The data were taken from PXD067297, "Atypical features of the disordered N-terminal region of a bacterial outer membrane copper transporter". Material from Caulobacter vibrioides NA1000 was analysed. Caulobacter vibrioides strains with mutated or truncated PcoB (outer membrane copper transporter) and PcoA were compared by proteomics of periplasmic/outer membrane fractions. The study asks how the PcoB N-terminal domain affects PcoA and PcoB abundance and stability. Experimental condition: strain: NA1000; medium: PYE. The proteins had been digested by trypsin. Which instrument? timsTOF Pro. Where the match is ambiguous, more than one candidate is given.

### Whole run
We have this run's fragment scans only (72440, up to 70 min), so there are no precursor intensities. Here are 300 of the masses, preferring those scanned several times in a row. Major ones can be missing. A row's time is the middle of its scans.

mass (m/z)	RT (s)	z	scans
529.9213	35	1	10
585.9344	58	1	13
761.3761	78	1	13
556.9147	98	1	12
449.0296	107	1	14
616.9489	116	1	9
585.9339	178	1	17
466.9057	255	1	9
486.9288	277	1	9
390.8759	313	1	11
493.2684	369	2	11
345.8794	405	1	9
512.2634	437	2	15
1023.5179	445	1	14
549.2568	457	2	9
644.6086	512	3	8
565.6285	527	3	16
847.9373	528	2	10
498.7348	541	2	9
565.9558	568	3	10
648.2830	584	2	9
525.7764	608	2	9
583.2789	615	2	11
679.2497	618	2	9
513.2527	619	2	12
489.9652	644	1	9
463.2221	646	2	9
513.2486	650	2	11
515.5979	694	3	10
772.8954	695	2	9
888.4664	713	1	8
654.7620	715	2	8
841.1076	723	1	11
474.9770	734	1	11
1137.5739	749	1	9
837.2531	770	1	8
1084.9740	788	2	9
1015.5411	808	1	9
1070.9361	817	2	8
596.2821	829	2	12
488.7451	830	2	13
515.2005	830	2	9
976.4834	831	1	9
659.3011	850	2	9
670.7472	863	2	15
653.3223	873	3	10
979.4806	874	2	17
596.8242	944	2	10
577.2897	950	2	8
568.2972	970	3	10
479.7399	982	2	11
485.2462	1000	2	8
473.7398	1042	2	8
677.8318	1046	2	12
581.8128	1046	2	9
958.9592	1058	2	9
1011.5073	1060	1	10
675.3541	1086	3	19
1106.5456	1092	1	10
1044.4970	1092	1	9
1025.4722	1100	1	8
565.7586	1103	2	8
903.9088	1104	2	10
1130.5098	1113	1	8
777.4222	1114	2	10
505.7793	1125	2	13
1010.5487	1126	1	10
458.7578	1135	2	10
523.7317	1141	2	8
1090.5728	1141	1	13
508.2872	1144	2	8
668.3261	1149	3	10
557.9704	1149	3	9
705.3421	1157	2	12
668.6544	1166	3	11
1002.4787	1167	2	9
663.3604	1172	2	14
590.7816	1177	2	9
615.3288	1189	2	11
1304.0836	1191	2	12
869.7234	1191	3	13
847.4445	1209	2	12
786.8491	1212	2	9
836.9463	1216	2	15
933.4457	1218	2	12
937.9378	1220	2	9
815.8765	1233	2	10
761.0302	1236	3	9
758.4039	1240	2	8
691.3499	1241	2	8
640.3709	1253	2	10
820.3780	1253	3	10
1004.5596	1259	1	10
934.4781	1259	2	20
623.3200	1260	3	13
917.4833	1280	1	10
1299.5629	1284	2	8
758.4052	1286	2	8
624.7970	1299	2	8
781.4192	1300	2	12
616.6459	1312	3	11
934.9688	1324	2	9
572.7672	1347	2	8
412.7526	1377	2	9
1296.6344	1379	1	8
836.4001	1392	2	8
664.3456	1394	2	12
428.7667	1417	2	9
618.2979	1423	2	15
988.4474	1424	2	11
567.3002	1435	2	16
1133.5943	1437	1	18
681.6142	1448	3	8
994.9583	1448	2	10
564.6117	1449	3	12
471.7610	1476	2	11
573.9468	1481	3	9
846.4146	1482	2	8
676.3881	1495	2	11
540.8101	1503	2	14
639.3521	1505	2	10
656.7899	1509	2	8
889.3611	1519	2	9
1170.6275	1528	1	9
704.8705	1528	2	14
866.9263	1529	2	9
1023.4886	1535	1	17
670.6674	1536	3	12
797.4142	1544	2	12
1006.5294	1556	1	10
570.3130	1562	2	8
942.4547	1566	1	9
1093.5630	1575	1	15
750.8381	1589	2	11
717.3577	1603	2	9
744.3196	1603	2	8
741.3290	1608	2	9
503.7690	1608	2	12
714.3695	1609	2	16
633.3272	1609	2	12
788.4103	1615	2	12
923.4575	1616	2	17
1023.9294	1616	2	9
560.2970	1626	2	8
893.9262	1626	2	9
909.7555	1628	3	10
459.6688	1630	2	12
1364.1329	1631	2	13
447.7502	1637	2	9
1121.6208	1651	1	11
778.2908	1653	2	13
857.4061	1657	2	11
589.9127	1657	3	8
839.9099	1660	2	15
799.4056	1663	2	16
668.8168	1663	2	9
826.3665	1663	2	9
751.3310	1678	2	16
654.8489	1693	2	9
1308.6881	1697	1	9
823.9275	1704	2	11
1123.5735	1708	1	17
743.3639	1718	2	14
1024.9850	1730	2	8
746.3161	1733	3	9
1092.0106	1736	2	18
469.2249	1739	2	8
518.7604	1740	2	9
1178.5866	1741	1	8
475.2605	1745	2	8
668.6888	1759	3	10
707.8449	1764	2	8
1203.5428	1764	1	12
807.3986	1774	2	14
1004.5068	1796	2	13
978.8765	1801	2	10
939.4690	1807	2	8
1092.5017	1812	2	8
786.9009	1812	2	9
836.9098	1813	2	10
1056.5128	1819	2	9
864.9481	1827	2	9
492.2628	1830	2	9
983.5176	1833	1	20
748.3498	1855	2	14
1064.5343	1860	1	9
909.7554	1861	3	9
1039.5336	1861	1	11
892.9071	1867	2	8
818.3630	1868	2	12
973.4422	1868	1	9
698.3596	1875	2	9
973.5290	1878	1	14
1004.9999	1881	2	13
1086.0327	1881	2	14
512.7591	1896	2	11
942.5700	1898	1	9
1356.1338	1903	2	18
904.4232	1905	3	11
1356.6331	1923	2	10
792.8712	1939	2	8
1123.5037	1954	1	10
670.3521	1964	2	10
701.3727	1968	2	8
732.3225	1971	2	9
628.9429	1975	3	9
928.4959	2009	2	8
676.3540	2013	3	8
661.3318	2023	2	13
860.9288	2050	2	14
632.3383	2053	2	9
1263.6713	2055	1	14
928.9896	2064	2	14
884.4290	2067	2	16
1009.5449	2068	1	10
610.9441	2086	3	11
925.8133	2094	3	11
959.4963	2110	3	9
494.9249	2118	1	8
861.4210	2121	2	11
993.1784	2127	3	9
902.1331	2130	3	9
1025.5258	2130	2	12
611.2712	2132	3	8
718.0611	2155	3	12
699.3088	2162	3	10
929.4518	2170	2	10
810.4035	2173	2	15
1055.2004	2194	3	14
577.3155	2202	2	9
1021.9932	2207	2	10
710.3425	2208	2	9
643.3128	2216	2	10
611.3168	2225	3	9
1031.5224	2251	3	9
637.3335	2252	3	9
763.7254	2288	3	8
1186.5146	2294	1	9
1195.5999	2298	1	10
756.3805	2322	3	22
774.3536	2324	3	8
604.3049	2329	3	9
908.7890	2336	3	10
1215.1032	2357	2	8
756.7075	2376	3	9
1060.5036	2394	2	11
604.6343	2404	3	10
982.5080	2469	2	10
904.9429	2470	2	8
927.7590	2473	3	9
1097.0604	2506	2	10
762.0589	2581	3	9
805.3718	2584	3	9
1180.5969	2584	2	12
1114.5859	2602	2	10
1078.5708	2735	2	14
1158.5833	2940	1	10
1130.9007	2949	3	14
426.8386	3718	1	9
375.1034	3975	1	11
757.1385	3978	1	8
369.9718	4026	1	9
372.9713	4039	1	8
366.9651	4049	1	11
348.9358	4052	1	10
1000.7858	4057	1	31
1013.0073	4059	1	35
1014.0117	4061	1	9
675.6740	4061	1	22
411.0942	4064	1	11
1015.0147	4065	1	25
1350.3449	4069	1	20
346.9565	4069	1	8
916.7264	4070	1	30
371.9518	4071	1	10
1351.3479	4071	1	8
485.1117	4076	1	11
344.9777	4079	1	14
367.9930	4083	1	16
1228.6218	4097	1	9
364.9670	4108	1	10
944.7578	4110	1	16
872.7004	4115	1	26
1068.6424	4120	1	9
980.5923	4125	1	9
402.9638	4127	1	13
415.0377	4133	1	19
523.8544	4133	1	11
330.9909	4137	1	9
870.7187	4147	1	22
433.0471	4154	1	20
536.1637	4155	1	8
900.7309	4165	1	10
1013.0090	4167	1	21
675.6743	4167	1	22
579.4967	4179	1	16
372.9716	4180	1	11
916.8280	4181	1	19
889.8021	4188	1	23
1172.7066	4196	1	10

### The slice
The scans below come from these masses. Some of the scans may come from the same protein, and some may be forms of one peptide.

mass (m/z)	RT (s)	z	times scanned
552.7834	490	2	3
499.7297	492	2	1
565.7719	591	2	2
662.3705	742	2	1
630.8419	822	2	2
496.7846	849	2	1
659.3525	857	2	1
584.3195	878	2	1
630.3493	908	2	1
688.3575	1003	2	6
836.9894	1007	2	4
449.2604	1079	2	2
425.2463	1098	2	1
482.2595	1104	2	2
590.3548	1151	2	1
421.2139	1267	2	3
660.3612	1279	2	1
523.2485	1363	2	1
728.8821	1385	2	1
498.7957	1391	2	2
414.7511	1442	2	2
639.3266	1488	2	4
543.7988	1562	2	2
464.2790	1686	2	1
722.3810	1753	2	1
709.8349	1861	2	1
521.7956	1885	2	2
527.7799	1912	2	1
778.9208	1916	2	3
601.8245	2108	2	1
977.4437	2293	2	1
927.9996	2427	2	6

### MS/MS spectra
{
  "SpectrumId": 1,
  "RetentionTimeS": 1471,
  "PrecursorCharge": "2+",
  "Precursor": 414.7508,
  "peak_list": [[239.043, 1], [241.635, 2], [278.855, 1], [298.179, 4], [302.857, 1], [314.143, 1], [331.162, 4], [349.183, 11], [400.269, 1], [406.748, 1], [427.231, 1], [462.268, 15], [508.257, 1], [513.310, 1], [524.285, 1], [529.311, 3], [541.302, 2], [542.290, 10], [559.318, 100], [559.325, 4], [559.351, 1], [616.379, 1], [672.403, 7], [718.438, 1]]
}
Marked peaks: 349.183 y3, 462.268 y4, 541.302 y5-18, 542.290 y5-17, 559.318 y5, 672.403 y6
Assignment: GVIPLSSR (confidence 99%)
From: 2-oxoacid ferredoxin oxidoreductase Vor (vor, A0A0H3CCR2)

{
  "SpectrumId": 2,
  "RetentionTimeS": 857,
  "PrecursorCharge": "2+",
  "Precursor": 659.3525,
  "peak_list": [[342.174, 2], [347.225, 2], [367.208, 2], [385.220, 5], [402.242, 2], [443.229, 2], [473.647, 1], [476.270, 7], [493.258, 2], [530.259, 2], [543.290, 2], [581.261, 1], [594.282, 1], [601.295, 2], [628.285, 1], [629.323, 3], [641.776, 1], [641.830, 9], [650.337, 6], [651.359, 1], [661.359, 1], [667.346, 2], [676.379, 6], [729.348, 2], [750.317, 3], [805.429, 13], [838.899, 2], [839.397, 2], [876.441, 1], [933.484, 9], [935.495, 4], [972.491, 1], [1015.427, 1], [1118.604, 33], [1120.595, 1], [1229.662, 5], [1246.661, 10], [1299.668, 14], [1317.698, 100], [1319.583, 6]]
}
Marked peaks: 347.225 y3, 367.208 b3-18, 385.220 b3, 476.270 y4, 530.259 int(K(cam)QES), 650.337 prec-18^2, 676.379 y6, 729.348 b6, 805.429 y7, 933.484 y8, 1118.604 y9, 1246.661 y10, 1317.698 prec
Assignment: AQK(cam)QESIESLK (confidence 90%)
From: Large ribosomal subunit protein uL10 (rplJ, B8GZW1)

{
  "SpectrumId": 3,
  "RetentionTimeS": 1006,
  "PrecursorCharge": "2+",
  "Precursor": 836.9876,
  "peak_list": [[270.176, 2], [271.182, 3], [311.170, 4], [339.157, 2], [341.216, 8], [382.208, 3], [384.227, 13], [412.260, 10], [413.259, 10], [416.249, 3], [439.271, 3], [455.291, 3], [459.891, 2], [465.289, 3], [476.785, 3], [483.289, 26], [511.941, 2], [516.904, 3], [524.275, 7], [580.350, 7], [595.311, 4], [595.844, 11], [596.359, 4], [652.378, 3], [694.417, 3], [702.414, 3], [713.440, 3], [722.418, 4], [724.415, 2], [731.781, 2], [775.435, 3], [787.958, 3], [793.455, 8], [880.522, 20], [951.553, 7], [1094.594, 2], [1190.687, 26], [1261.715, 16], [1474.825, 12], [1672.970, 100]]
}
Marked peaks: none
Assignment: no peptide assigned

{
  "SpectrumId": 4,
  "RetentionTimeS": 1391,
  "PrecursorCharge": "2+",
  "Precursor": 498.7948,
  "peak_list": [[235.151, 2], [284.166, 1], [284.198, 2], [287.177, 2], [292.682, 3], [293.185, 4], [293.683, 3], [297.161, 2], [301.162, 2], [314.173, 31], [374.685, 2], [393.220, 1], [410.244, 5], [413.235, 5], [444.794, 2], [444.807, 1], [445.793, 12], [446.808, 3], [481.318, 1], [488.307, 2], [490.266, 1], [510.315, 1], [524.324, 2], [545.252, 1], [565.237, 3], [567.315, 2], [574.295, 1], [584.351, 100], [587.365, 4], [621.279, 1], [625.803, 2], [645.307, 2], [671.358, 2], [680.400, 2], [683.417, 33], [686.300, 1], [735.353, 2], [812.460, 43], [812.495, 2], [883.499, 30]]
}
Marked peaks: 284.166 y5-17^2, 292.682 y5^2, 314.173 b3, 413.235 b4, 567.315 y5-17, 584.351 y5, 683.417 y6, 812.460 y7, 883.499 y8
Assignment: IAEVPQAIR (confidence 99%)
From: 2-oxoacid ferredoxin oxidoreductase Vor (vor, A0A0H3CCR2)

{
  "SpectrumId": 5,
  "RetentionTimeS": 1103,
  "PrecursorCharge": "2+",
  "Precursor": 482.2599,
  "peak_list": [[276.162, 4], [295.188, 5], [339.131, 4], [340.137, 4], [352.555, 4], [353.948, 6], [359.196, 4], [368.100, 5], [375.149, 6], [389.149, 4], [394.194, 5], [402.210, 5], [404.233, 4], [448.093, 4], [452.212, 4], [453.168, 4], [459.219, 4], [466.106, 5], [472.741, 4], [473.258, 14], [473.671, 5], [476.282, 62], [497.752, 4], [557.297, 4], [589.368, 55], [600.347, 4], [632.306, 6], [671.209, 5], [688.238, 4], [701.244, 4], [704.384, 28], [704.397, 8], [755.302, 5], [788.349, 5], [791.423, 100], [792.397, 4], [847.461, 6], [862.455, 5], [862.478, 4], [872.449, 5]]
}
Marked peaks: 276.162 y2, 295.188 y5^2, 375.149 b4, 473.258 prec-18^2, 476.282 y4, 589.368 y5, 704.397 y6, 791.423 y7, 862.455 y8
Assignment: TASDISLTR (confidence 99%)
From: Ceramide hydroxylase (cerH, A0A0H3C677)

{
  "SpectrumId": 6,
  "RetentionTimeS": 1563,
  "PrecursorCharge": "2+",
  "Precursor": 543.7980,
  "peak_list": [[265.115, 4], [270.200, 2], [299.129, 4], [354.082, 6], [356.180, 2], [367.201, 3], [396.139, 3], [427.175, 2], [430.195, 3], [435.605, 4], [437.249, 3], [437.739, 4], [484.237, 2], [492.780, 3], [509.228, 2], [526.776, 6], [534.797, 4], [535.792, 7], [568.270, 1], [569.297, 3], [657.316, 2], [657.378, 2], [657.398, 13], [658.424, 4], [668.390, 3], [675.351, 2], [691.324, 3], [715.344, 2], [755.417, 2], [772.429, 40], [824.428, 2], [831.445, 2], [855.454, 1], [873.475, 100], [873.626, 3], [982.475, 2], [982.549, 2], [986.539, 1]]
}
Marked peaks: 430.195 b4, 437.249 y8^2, 534.797 prec-18^2, 657.316 b6, 657.398 y6, 755.417 y7-17, 772.429 y7, 855.454 y8-18, 873.475 y8
Assignment: NVTDINAALR (confidence 90%)
From: Ubiquinone/menaquinone biosynthesis C-methyltransferase UbiE (ubiE, B8GVY5)

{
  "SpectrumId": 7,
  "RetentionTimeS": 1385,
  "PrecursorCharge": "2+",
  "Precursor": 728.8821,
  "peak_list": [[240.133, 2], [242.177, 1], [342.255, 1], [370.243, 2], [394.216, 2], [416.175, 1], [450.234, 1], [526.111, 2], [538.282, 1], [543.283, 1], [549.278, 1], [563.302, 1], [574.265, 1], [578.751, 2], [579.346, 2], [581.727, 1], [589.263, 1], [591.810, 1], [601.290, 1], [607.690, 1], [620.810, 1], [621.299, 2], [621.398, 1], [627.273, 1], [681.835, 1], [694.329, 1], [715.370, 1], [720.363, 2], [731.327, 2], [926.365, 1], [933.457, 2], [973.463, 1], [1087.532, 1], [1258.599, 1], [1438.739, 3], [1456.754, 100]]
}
Marked peaks: 240.133 b3-17, 370.243 b4, 591.810 y11-18^2, 620.810 y12-17^2, 720.363 prec-17^2, 973.463 y9, 1087.532 y10, 1456.754 prec
Assignment: KAGLNTGGYLSGYR (confidence 60%)
From: 2-oxoacid ferredoxin oxidoreductase Vor (vor, A0A0H3CCR2), if the peptide is right

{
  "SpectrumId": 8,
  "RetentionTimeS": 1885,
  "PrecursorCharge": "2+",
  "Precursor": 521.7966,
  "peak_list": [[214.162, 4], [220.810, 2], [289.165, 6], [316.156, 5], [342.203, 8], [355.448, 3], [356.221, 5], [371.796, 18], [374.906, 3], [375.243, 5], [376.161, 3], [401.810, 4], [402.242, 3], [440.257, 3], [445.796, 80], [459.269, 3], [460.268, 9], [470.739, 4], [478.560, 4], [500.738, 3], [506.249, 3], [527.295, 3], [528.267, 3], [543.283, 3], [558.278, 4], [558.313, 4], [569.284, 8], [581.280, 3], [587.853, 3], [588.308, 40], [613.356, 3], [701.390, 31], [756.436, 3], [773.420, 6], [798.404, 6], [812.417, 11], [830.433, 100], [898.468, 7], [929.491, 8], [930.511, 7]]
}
Marked peaks: 289.165 y3, 342.203 b3, 402.242 y4, 459.269 y5, 588.308 y6, 701.390 y7, 812.417 y8-18, 830.433 y8, 929.491 y9
Assignment: LVELEGLGGR (confidence 99%)
From: Sulfate/thiosulfate import ATP-binding protein CysA (cysA, Q9A7X1)

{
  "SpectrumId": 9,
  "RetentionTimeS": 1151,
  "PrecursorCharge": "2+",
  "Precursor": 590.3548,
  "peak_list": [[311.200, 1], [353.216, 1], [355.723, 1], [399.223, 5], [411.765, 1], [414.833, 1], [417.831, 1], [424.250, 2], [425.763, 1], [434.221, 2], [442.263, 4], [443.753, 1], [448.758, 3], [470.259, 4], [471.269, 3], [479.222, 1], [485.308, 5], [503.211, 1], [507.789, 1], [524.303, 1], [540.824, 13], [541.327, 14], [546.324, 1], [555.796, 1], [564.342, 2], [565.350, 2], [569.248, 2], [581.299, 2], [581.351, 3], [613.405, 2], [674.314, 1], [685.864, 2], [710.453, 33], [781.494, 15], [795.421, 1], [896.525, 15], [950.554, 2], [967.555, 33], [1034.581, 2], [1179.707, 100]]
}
Marked peaks: 399.223 b4, 442.263 a5, 448.758 y9^2, 470.259 b5, 485.308 y5, 540.824 y11^2, 541.327 y11^2 M+1, 581.351 prec-18^2, 613.405 y6, 710.453 y7, 781.494 y8, 896.525 y9, 967.555 y10, 1179.707 prec
Assignment: VLADAPKPAGLK (confidence 99%)
From: Thiol:disulfide interchange protein DsbD (CCNA_00217, A0A0H3C693)

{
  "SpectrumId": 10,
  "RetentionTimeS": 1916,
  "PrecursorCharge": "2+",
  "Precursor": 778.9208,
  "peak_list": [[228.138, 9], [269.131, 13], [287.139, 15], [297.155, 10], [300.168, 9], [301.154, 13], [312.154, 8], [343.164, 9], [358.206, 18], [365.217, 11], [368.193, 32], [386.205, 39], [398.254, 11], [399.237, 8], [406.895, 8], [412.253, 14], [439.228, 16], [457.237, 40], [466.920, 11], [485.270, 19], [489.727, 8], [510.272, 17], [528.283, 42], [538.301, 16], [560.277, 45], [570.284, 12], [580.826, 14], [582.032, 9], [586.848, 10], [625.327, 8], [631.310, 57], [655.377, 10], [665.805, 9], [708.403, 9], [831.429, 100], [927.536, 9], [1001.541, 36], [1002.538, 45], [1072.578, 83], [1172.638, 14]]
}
Marked peaks: 358.206 a5, 368.193 b5-18, 386.205 b5, 457.237 y9-17^2, 485.270 b6, 528.283 y11-17^2, 538.301 b7-18, 560.277 y5, 631.310 y6, 708.403 b9-18, 831.429 y8, 1001.541 y10, 1002.538 y10 M+1, 1072.578 y11
Assignment: VSAAGVAAVSLAADQAR (confidence 90%)
From: 2-oxoacid ferredoxin oxidoreductase Vor (vor, A0A0H3CCR2)

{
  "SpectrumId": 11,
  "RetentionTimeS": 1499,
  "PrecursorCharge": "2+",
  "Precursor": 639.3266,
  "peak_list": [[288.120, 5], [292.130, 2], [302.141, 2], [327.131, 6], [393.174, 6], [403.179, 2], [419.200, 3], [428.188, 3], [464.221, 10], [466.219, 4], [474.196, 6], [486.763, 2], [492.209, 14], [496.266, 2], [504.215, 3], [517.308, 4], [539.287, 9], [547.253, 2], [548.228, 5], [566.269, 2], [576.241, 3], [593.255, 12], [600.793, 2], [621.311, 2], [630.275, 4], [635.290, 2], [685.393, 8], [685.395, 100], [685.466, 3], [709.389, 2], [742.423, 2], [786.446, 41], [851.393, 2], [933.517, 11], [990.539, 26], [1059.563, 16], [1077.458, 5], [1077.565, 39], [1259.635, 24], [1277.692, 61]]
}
Marked peaks: 288.120 b3, 292.130 int(SGF), 327.131 b4-18, 393.174 int(SGFT), 474.196 b5-18, 486.763 y9-18^2, 492.209 b5, 517.308 y4, 539.287 y10^2, 593.255 b6, 685.395 y6, 786.446 y7, 933.517 y8, 990.539 y9, 1059.563 y10-18, 1077.565 y10
Assignment: AESGFTPAQITR (confidence 99%)
From: 2-oxoacid ferredoxin oxidoreductase Vor (vor, A0A0H3CCR2)

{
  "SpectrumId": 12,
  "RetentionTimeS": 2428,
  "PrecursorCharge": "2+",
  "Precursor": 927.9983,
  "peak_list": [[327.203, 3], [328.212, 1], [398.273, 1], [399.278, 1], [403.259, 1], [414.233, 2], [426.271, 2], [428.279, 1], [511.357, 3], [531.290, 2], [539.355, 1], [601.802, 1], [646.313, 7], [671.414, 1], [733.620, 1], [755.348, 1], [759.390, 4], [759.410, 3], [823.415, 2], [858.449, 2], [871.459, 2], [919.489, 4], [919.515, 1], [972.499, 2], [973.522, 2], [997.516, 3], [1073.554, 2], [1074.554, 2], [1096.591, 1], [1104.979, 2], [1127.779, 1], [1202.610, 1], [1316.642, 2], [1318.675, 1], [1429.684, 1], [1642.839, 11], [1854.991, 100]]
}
Marked peaks: 327.203 b4, 398.273 a5, 426.271 b5, 511.357 a6, 531.290 y5, 539.355 b6, 646.313 y6, 759.390 y7, 871.459 y17^2, 919.489 prec-17^2, 972.499 y9, 997.516 b10, 1073.554 y10, 1074.554 y10 M+1, 1096.591 b11, 1316.642 y12, 1642.839 y16, 1854.991 prec
Assignment: IVGGVLDQTNVLDEAGVR (confidence 99%)
From: Large ribosomal subunit protein uL10 (rplJ, B8GZW1)

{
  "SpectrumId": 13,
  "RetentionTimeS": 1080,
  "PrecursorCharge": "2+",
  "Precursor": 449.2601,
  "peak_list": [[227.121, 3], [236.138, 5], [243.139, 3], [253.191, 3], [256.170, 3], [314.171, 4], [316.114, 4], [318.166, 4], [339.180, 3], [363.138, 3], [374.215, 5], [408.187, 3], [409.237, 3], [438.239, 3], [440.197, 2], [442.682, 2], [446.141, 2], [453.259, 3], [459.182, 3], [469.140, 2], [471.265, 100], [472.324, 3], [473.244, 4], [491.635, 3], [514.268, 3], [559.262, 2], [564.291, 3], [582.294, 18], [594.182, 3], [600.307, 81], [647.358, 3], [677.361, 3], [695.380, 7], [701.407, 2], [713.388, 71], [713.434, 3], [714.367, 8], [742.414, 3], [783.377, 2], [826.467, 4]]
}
Marked peaks: 236.138 y4^2, 374.215 y3, 409.237 b4-18, 471.265 y4, 582.294 y5-18, 600.307 y5, 695.380 y6-18, 713.388 y6, 826.467 y7
Assignment: ALIEPQAR (confidence 99%)
From: 2-oxoacid ferredoxin oxidoreductase Vor (vor, A0A0H3CCR2)

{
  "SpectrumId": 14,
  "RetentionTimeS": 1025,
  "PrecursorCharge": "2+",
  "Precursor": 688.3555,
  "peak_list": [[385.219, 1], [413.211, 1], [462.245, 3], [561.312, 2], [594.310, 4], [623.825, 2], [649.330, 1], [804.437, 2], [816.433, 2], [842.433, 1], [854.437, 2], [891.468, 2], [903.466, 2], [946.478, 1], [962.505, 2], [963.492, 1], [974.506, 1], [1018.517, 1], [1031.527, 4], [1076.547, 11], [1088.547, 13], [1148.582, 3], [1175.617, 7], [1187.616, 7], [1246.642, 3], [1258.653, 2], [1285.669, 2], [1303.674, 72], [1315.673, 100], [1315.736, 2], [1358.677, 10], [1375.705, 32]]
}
Marked peaks: none
Assignment: no reliable match

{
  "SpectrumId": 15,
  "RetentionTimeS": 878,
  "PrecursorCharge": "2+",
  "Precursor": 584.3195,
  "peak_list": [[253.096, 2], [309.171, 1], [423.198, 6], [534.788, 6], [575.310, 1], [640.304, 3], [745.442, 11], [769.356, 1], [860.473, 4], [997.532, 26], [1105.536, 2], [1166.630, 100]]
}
Marked peaks: 423.198 b4, 534.788 y10^2, 745.442 y7, 860.473 y8, 997.532 y9
Assignment: VAHDPSTLTVK (confidence 90%)
From: 2-oxoacid ferredoxin oxidoreductase Vor (vor, A0A0H3CCR2)

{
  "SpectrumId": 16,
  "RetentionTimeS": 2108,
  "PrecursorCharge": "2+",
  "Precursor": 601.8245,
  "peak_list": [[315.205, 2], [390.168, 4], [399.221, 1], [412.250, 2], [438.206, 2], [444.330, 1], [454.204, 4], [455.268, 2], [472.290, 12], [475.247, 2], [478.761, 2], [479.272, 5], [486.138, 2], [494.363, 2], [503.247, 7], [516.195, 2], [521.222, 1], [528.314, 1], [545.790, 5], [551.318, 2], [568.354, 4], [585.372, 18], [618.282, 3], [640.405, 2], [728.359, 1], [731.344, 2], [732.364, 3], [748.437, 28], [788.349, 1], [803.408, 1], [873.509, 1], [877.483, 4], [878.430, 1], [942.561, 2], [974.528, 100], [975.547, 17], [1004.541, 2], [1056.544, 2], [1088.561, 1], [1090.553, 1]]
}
Marked peaks: 390.168 int(PEY), 455.268 y4-17, 472.290 y4, 478.761 y8-18^2, 568.354 y5-17, 585.372 y5, 618.282 b5, 748.437 y6, 877.483 y7, 974.528 y8
Assignment: LDPEYLPLSR (confidence 99%)
From: Ceramide hydroxylase (cerH, A0A0H3C677)

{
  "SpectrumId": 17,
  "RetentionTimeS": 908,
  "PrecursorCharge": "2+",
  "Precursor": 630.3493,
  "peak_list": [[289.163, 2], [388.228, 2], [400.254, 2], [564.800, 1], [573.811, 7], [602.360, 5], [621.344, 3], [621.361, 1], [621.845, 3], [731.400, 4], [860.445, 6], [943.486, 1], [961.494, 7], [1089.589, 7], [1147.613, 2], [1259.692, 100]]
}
Marked peaks: 289.163 y3, 388.228 y4, 400.254 b4, 564.800 y11-18^2, 573.811 y11^2, 602.360 y6, 621.344 prec-18^2, 621.845 prec-17^2, 731.400 y7, 860.445 y8, 943.486 y9-18, 961.494 y9, 1089.589 y10, 1259.692 prec
Assignment: IGKTEETIVGGR (confidence 99%)
From: 2-oxoacid ferredoxin oxidoreductase Vor (vor, A0A0H3CCR2)

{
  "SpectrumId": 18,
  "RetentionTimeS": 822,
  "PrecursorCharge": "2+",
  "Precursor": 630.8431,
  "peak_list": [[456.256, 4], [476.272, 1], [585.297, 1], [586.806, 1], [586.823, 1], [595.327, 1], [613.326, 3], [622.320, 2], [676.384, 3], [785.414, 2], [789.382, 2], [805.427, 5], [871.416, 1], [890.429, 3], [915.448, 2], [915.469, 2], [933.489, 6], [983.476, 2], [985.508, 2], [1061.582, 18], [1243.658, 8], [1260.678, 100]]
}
Compared with scan 2, the neutral mass is about 57.02 Da lighter. The peaks in common include that scan's y4, y6, y7 and y8. Shifted by that mass: scan 2's y9 to 1061.582.
Marked peaks: 456.256 b4, 476.272 y4, 585.297 b5, 586.806 y10-17^2, 595.327 y10^2, 622.320 prec-17^2, 676.384 y6, 785.414 b7, 805.427 y7, 915.469 y8-18, 933.489 y8, 983.476 b9-18, 1061.582 y9, 1260.678 prec
Assignment: AQKQESIESLK (confidence 99%)
From: Large ribosomal subunit protein uL10 (rplJ, B8GZW1)

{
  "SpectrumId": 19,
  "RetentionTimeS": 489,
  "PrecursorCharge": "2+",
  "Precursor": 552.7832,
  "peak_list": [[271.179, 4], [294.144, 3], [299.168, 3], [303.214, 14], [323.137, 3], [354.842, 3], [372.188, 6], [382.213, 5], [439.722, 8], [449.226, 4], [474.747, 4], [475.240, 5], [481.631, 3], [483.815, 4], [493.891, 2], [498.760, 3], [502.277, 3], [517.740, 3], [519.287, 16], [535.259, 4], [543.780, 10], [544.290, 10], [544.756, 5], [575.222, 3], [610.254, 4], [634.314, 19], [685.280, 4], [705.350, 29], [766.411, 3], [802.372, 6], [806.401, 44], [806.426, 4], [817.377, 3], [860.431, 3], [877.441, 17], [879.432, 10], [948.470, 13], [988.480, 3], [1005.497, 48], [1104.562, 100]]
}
Marked peaks: 271.179 a3, 299.168 b3, 303.214 y2, 382.213 b4-18, 543.780 prec-18^2, 634.314 y5, 705.350 y6, 806.401 y7, 1104.562 prec
Assignment: AVQTASDEKR (confidence 85%)
From: Periplasmic multidrug efflux lipoprotein (CCNA_01865, A0A0H3C8Z7)

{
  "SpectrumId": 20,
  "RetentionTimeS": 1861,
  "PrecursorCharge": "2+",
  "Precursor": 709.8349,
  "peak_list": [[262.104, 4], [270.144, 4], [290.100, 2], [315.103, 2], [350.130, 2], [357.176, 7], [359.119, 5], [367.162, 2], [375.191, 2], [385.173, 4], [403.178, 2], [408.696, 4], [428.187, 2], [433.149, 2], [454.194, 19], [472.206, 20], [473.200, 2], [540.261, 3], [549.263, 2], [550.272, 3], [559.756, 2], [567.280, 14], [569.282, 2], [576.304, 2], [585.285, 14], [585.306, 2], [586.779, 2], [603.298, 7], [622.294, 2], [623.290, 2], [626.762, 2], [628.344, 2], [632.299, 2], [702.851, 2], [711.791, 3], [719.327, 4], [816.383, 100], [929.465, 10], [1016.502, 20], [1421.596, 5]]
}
Marked peaks: 262.104 a3, 290.100 b3, 385.173 b4-18, 403.178 b4, 408.696 y7^2, 472.206 b5-18, 585.285 b6-18, 603.298 b6, 632.299 y5, 719.327 y6, 816.383 y7, 929.465 y8, 1016.502 y9
Assignment: SDSLSIPSNLDDR (confidence 90%)
From: YjgP/YjgQ family membrane permease (CCNA_01761, A0A0H3C7C4)

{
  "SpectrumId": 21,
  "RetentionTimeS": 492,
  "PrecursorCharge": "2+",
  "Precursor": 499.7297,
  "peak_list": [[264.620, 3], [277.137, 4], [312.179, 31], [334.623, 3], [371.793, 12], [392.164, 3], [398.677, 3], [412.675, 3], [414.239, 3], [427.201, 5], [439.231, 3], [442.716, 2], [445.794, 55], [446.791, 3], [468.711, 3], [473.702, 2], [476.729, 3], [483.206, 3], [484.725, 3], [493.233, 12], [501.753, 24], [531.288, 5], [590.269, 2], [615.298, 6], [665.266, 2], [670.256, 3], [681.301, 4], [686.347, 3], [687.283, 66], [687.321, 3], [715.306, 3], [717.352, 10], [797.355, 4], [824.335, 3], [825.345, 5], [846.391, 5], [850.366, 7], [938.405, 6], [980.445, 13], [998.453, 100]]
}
Marked peaks: 312.179 y2, 412.675 b7^2, 427.201 y3, 442.716 y6^2, 670.256 b6-17, 681.301 y5-17, 687.283 b6, 824.335 b7, 998.453 prec
Assignment: GGWDRDHR (confidence 65%)
From: Uncharacterized protein (CCNA_02517, A0A0H3CAV6), if the peptide is right

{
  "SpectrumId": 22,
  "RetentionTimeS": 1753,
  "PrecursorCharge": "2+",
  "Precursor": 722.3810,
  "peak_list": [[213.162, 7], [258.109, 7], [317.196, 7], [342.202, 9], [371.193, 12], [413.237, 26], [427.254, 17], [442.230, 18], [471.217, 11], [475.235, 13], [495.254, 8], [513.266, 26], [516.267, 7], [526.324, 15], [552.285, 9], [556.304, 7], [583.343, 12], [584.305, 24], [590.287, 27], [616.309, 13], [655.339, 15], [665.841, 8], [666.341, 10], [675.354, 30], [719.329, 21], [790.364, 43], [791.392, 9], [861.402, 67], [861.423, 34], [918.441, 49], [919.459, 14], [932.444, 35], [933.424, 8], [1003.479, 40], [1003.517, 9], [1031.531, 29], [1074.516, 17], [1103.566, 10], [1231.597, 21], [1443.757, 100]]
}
Marked peaks: 213.162 b2, 342.202 b3, 413.237 b4, 475.235 y3, 516.267 y9^2, 526.324 b5, 583.343 b6, 616.309 y11^2, 665.841 y12^2, 666.341 y12^2 M+1, 675.354 y5, 861.423 y7, 918.441 y8, 1031.531 y9, 1231.597 y11, 1443.757 prec
Assignment: LVEALGADSLYHR (confidence 99%)
From: Ceramide hydroxylase (cerH, A0A0H3C677)
Likely co-fragmented peptide: AADLAAAAAEASDAAR/2 at m/z 722.85, with 258.109 b3, 317.196 y3, 371.193 b4, 442.230 b5, 513.266 b6, 584.305 b7, 590.287 y6, 655.339 b8, 719.329 y7, 790.364 y8, 861.402 y9, 932.444 y10, 1003.479 y11, 1074.516 y12

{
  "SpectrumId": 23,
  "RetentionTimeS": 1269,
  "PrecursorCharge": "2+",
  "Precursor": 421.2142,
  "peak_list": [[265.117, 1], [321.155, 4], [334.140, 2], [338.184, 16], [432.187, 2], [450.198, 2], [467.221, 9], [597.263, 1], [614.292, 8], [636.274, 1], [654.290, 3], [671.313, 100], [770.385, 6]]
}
Marked peaks: 597.263 y4-17, 614.292 y4, 654.290 y5-17, 671.313 y5, 770.385 y6
Assignment: AVGYREF (confidence 99%)
From: tRNA dimethylallyltransferase (miaA, B8GXU1)

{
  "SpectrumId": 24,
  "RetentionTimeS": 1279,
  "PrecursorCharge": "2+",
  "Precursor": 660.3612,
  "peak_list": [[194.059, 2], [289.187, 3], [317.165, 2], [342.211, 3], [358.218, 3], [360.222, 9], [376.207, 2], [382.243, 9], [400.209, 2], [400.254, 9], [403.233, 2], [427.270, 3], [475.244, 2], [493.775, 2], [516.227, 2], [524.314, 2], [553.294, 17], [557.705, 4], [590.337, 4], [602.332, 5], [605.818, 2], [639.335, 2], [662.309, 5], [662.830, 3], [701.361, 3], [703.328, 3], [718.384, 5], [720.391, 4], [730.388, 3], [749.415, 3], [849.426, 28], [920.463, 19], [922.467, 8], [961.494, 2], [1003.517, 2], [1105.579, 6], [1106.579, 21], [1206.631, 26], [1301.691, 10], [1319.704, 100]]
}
Marked peaks: 289.187 y3, 342.211 y4-18, 360.222 y4, 602.332 b6, 701.361 y7-17, 718.384 y7, 1206.631 y12, 1319.704 prec
Assignment: IGFGNIFPNAAAK (confidence 75%)
From: Lipopolysaccharide biosynthesis protein (CA606_08310, A0A290MKQ1), if the peptide is right

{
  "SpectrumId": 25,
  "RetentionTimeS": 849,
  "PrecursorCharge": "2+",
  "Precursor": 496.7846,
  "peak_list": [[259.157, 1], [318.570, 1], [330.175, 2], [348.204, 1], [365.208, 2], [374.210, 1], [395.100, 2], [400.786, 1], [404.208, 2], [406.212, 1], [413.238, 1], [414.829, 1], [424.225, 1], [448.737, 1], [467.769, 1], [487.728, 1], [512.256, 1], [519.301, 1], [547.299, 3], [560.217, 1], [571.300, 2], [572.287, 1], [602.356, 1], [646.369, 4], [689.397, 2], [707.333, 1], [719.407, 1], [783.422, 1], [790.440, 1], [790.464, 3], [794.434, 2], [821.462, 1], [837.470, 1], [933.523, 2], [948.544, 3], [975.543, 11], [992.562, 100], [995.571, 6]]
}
Marked peaks: 330.175 y3-17, 365.208 b7-18^2, 374.210 b7^2, 519.301 a5, 547.299 b5, 602.356 y6, 646.369 b6, 689.397 y7, 992.562 prec
Assignment: RFSGVVTAR (confidence 90%)
From: Periplasmic multidrug efflux lipoprotein (CCNA_01865, A0A0H3C8Z7)

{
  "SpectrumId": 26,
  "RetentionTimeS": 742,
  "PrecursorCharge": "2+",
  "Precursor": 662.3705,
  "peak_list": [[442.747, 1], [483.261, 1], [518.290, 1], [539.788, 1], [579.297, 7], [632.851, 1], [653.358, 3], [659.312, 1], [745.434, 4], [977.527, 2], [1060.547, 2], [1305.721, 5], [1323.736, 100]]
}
Marked peaks: 539.788 b10^2, 579.297 b5, 653.358 prec-18^2, 745.434 y7, 977.527 b9, 1060.547 b10-18, 1323.736 prec
Assignment: RVAHDPSTLTVK (confidence 90%)
From: 2-oxoacid ferredoxin oxidoreductase Vor (vor, A0A0H3CCR2)

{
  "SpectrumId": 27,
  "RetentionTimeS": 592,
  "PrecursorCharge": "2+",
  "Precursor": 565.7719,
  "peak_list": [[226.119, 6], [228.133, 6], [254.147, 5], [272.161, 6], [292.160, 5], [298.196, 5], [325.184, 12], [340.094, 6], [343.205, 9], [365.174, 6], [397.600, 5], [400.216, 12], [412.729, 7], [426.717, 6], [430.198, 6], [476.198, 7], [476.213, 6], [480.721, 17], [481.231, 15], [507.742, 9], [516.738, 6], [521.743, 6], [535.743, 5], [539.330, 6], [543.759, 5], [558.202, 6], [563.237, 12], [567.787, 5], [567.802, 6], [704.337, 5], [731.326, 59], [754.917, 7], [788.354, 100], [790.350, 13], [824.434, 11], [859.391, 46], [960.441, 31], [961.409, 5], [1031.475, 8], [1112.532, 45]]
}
Marked peaks: 226.119 int(AGP), 254.147 b3-18, 272.161 b3, 325.184 b4-18, 400.216 b5, 430.198 y9^2, 476.213 y4, 480.721 y10^2, 563.237 y5, 731.326 y7, 788.354 y8, 859.391 y9, 960.441 y10, 1031.475 y11
Assignment: VATAGPASDGER (confidence 99%)
From: Periplasmic multidrug efflux lipoprotein (CCNA_01865, A0A0H3C8Z7)

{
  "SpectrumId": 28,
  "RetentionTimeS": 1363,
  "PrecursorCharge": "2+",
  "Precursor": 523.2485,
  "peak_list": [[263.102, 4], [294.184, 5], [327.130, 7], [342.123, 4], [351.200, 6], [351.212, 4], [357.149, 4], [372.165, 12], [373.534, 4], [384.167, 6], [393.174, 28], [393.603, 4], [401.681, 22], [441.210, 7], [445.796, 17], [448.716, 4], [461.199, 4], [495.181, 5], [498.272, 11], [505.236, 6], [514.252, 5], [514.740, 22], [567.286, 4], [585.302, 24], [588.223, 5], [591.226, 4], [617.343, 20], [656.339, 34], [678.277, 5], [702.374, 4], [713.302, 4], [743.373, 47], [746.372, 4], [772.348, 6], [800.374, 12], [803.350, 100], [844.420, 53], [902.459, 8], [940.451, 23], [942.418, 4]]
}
Marked peaks: 294.184 y2, 351.200 y3, 393.174 int(SASF), 461.199 b5, 498.272 y4, 514.252 prec-18^2, 514.740 prec-17^2, 567.286 y5-18, 585.302 y5, 656.339 y6, 678.277 b7-17, 743.373 y7, 844.420 y8, 940.451 y9-18
Assignment: SNTSASFGFK (confidence 99%)
From: Ubiquinone/menaquinone biosynthesis C-methyltransferase UbiE (ubiE, B8GVY5)

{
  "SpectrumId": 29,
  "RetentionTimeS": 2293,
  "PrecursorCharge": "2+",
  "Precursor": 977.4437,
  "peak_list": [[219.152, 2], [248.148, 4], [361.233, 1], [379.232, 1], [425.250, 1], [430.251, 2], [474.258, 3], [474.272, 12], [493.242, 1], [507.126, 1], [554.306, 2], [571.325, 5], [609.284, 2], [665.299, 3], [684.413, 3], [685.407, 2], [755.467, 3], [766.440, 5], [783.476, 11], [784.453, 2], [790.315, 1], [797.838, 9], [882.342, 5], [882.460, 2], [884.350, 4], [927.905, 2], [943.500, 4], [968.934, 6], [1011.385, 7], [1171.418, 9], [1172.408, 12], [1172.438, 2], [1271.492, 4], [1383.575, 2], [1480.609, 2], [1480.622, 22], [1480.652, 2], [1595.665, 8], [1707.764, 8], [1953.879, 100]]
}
Marked peaks: 219.152 a2, 474.272 b4, 493.242 y4, 554.306 b5-17, 571.325 b5, 665.299 y6, 684.413 b6, 766.440 b7-17, 783.476 b7, 797.838 y14^2, 882.342 y8, 927.905 y16^2, 943.500 b8, 968.934 prec-17^2, 1011.385 y9, 1171.418 y10, 1383.575 y12, 1480.622 y13, 1707.764 y15, 1953.879 prec
Assignment: VFINPLVC(cam)EGC(cam)GDC(cam)SVK (confidence 99%)
From: 2-oxoacid ferredoxin oxidoreductase Vor (vor, A0A0H3CCR2)

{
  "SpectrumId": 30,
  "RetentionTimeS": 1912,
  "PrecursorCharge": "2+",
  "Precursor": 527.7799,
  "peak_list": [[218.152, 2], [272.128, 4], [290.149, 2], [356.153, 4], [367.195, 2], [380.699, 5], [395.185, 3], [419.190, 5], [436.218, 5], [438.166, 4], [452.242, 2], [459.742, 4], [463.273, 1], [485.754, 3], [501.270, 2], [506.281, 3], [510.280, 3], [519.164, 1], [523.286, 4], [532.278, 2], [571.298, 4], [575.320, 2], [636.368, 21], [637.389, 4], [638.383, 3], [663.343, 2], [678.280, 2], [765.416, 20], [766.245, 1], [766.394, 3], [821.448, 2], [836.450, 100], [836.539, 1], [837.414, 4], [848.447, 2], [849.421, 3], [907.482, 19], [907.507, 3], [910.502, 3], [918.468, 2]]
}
Marked peaks: 290.149 b3, 419.190 b4, 452.242 y4, 523.286 y5, 532.278 b5, 636.368 y6, 765.416 y7, 836.450 y8, 907.482 y9
Assignment: FAAELAGTFK (confidence 99%)
From: 2-oxoacid ferredoxin oxidoreductase Vor (vor, A0A0H3CCR2)

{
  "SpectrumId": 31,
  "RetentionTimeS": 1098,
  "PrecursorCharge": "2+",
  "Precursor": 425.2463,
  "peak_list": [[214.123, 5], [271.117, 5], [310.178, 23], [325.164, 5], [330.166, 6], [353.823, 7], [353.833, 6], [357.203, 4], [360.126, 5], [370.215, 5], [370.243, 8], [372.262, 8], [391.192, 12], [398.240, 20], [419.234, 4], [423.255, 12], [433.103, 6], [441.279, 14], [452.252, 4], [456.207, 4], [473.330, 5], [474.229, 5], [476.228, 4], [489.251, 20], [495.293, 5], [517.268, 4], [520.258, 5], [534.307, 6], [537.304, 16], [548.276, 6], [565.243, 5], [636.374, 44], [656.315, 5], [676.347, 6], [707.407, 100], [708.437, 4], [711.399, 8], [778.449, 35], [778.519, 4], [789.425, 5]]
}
Marked peaks: 214.123 b3, 310.178 y2, 398.240 int(AVNL), 423.255 y3, 537.304 y4, 636.374 y5, 707.407 y6, 778.449 y7
Assignment: AAAVNLYK (confidence 99%)
From: 2-oxoacid ferredoxin oxidoreductase Vor (vor, A0A0H3CCR2)

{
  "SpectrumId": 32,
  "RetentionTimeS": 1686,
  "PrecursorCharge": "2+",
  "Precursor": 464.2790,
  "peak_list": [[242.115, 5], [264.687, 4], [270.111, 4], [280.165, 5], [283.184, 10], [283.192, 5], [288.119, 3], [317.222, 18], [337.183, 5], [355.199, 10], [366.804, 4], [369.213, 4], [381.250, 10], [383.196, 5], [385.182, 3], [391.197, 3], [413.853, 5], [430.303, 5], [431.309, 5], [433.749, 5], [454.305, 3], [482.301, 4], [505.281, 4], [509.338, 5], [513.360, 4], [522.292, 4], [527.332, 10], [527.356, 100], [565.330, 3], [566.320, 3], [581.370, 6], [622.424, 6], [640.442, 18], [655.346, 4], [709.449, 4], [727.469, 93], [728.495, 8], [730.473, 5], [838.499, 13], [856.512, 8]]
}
Marked peaks: 270.111 b3-18, 288.119 b3, 317.222 y3, 381.250 int(PLAV), 383.196 b4-18, 430.303 y4, 527.356 y5, 640.442 y6, 709.449 y7-18, 727.469 y7, 838.499 y8-18, 856.512 y8
Assignment: AESLPLAVK (confidence 99%)
From: 2-oxoacid ferredoxin oxidoreductase Vor (vor, A0A0H3CCR2)

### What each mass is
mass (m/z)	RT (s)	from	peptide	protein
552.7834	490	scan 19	AVQTASDEKR	Periplasmic multidrug efflux lipoprotein (A0A0H3C8Z7)
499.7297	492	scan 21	GGWDRDHR (uncertain)	Uncharacterized protein (A0A0H3CAV6), if the peptide is right
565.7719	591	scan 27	VATAGPASDGER	Periplasmic multidrug efflux lipoprotein (A0A0H3C8Z7)
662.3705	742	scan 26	RVAHDPSTLTVK	vor
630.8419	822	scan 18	AQKQESIESLK	rplJ
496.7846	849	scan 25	RFSGVVTAR	Periplasmic multidrug efflux lipoprotein (A0A0H3C8Z7)
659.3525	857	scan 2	AQK(cam)QESIESLK	rplJ
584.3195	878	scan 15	VAHDPSTLTVK	vor
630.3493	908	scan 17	IGKTEETIVGGR	vor
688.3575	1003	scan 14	unlabelled	-
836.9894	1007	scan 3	unlabelled	-
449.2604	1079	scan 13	ALIEPQAR	vor
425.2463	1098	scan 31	AAAVNLYK	vor
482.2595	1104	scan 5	TASDISLTR	cerH
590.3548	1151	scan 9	VLADAPKPAGLK	Thiol:disulfide interchange protein DsbD (A0A0H3C693)
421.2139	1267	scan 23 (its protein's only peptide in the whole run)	AVGYREF	miaA (rests on one peptide)
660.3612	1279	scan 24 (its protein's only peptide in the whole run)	IGFGNIFPNAAAK (uncertain)	Lipopolysaccharide biosynthesis protein (A0A290MKQ1), if the peptide is right (rests on one peptide)
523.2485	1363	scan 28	SNTSASFGFK	ubiE
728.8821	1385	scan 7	KAGLNTGGYLSGYR (uncertain)	vor, if the peptide is right
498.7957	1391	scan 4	IAEVPQAIR	vor
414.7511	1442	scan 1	GVIPLSSR	vor
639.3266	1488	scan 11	AESGFTPAQITR	vor
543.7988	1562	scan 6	NVTDINAALR	ubiE
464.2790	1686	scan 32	AESLPLAVK	vor
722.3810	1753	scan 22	LVEALGADSLYHR	cerH
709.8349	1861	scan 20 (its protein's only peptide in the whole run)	SDSLSIPSNLDDR	YjgP/YjgQ family membrane permease (A0A0H3C7C4) (rests on one peptide)
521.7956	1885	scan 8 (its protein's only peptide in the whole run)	LVELEGLGGR	cysA (rests on one peptide)
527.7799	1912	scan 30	FAAELAGTFK	vor
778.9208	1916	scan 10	VSAAGVAAVSLAADQAR	vor
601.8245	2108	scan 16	LDPEYLPLSR	cerH
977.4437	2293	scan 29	VFINPLVC(cam)EGC(cam)GDC(cam)SVK	vor
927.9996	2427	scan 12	IVGGVLDQTNVLDEAGVR	rplJ

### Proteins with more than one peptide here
- Scans 1, 4, 10, 11, 13, 15, 17, 26, 29, 30, 31 and 32: 12 peptides of 2-oxoacid ferredoxin oxidoreductase Vor (vor, A0A0H3CCR2). These scans cover residues 347-354, 415-431, 540-551, 631-647, 771-782, 882-889, 914-925, 986-993, 1012-1021 and 1103-1120 of its 1146 residues. Scan 7 may belong here too.
- Scans 2, 12 and 18: 2 peptides of Large ribosomal subunit protein uL10 (rplJ, B8GZW1). These scans cover residues 4-14 and 105-122 of its 172 residues.
- Scans 5, 16 and 22: 3 peptides of Ceramide hydroxylase (cerH, A0A0H3C677). These scans cover residues 4-12, 124-133 and 309-321 of its 351 residues.
- Scans 6 and 28: 2 peptides of Ubiquinone/menaquinone biosynthesis C-methyltransferase UbiE (ubiE, B8GVY5). These scans cover residues 2-11 and 146-155 of its 252 residues.
- Scans 19, 25 and 27: 3 peptides of Periplasmic multidrug efflux lipoprotein (CCNA_01865, A0A0H3C8Z7). These scans cover residues 39-59 and 115-124 of its 362 residues.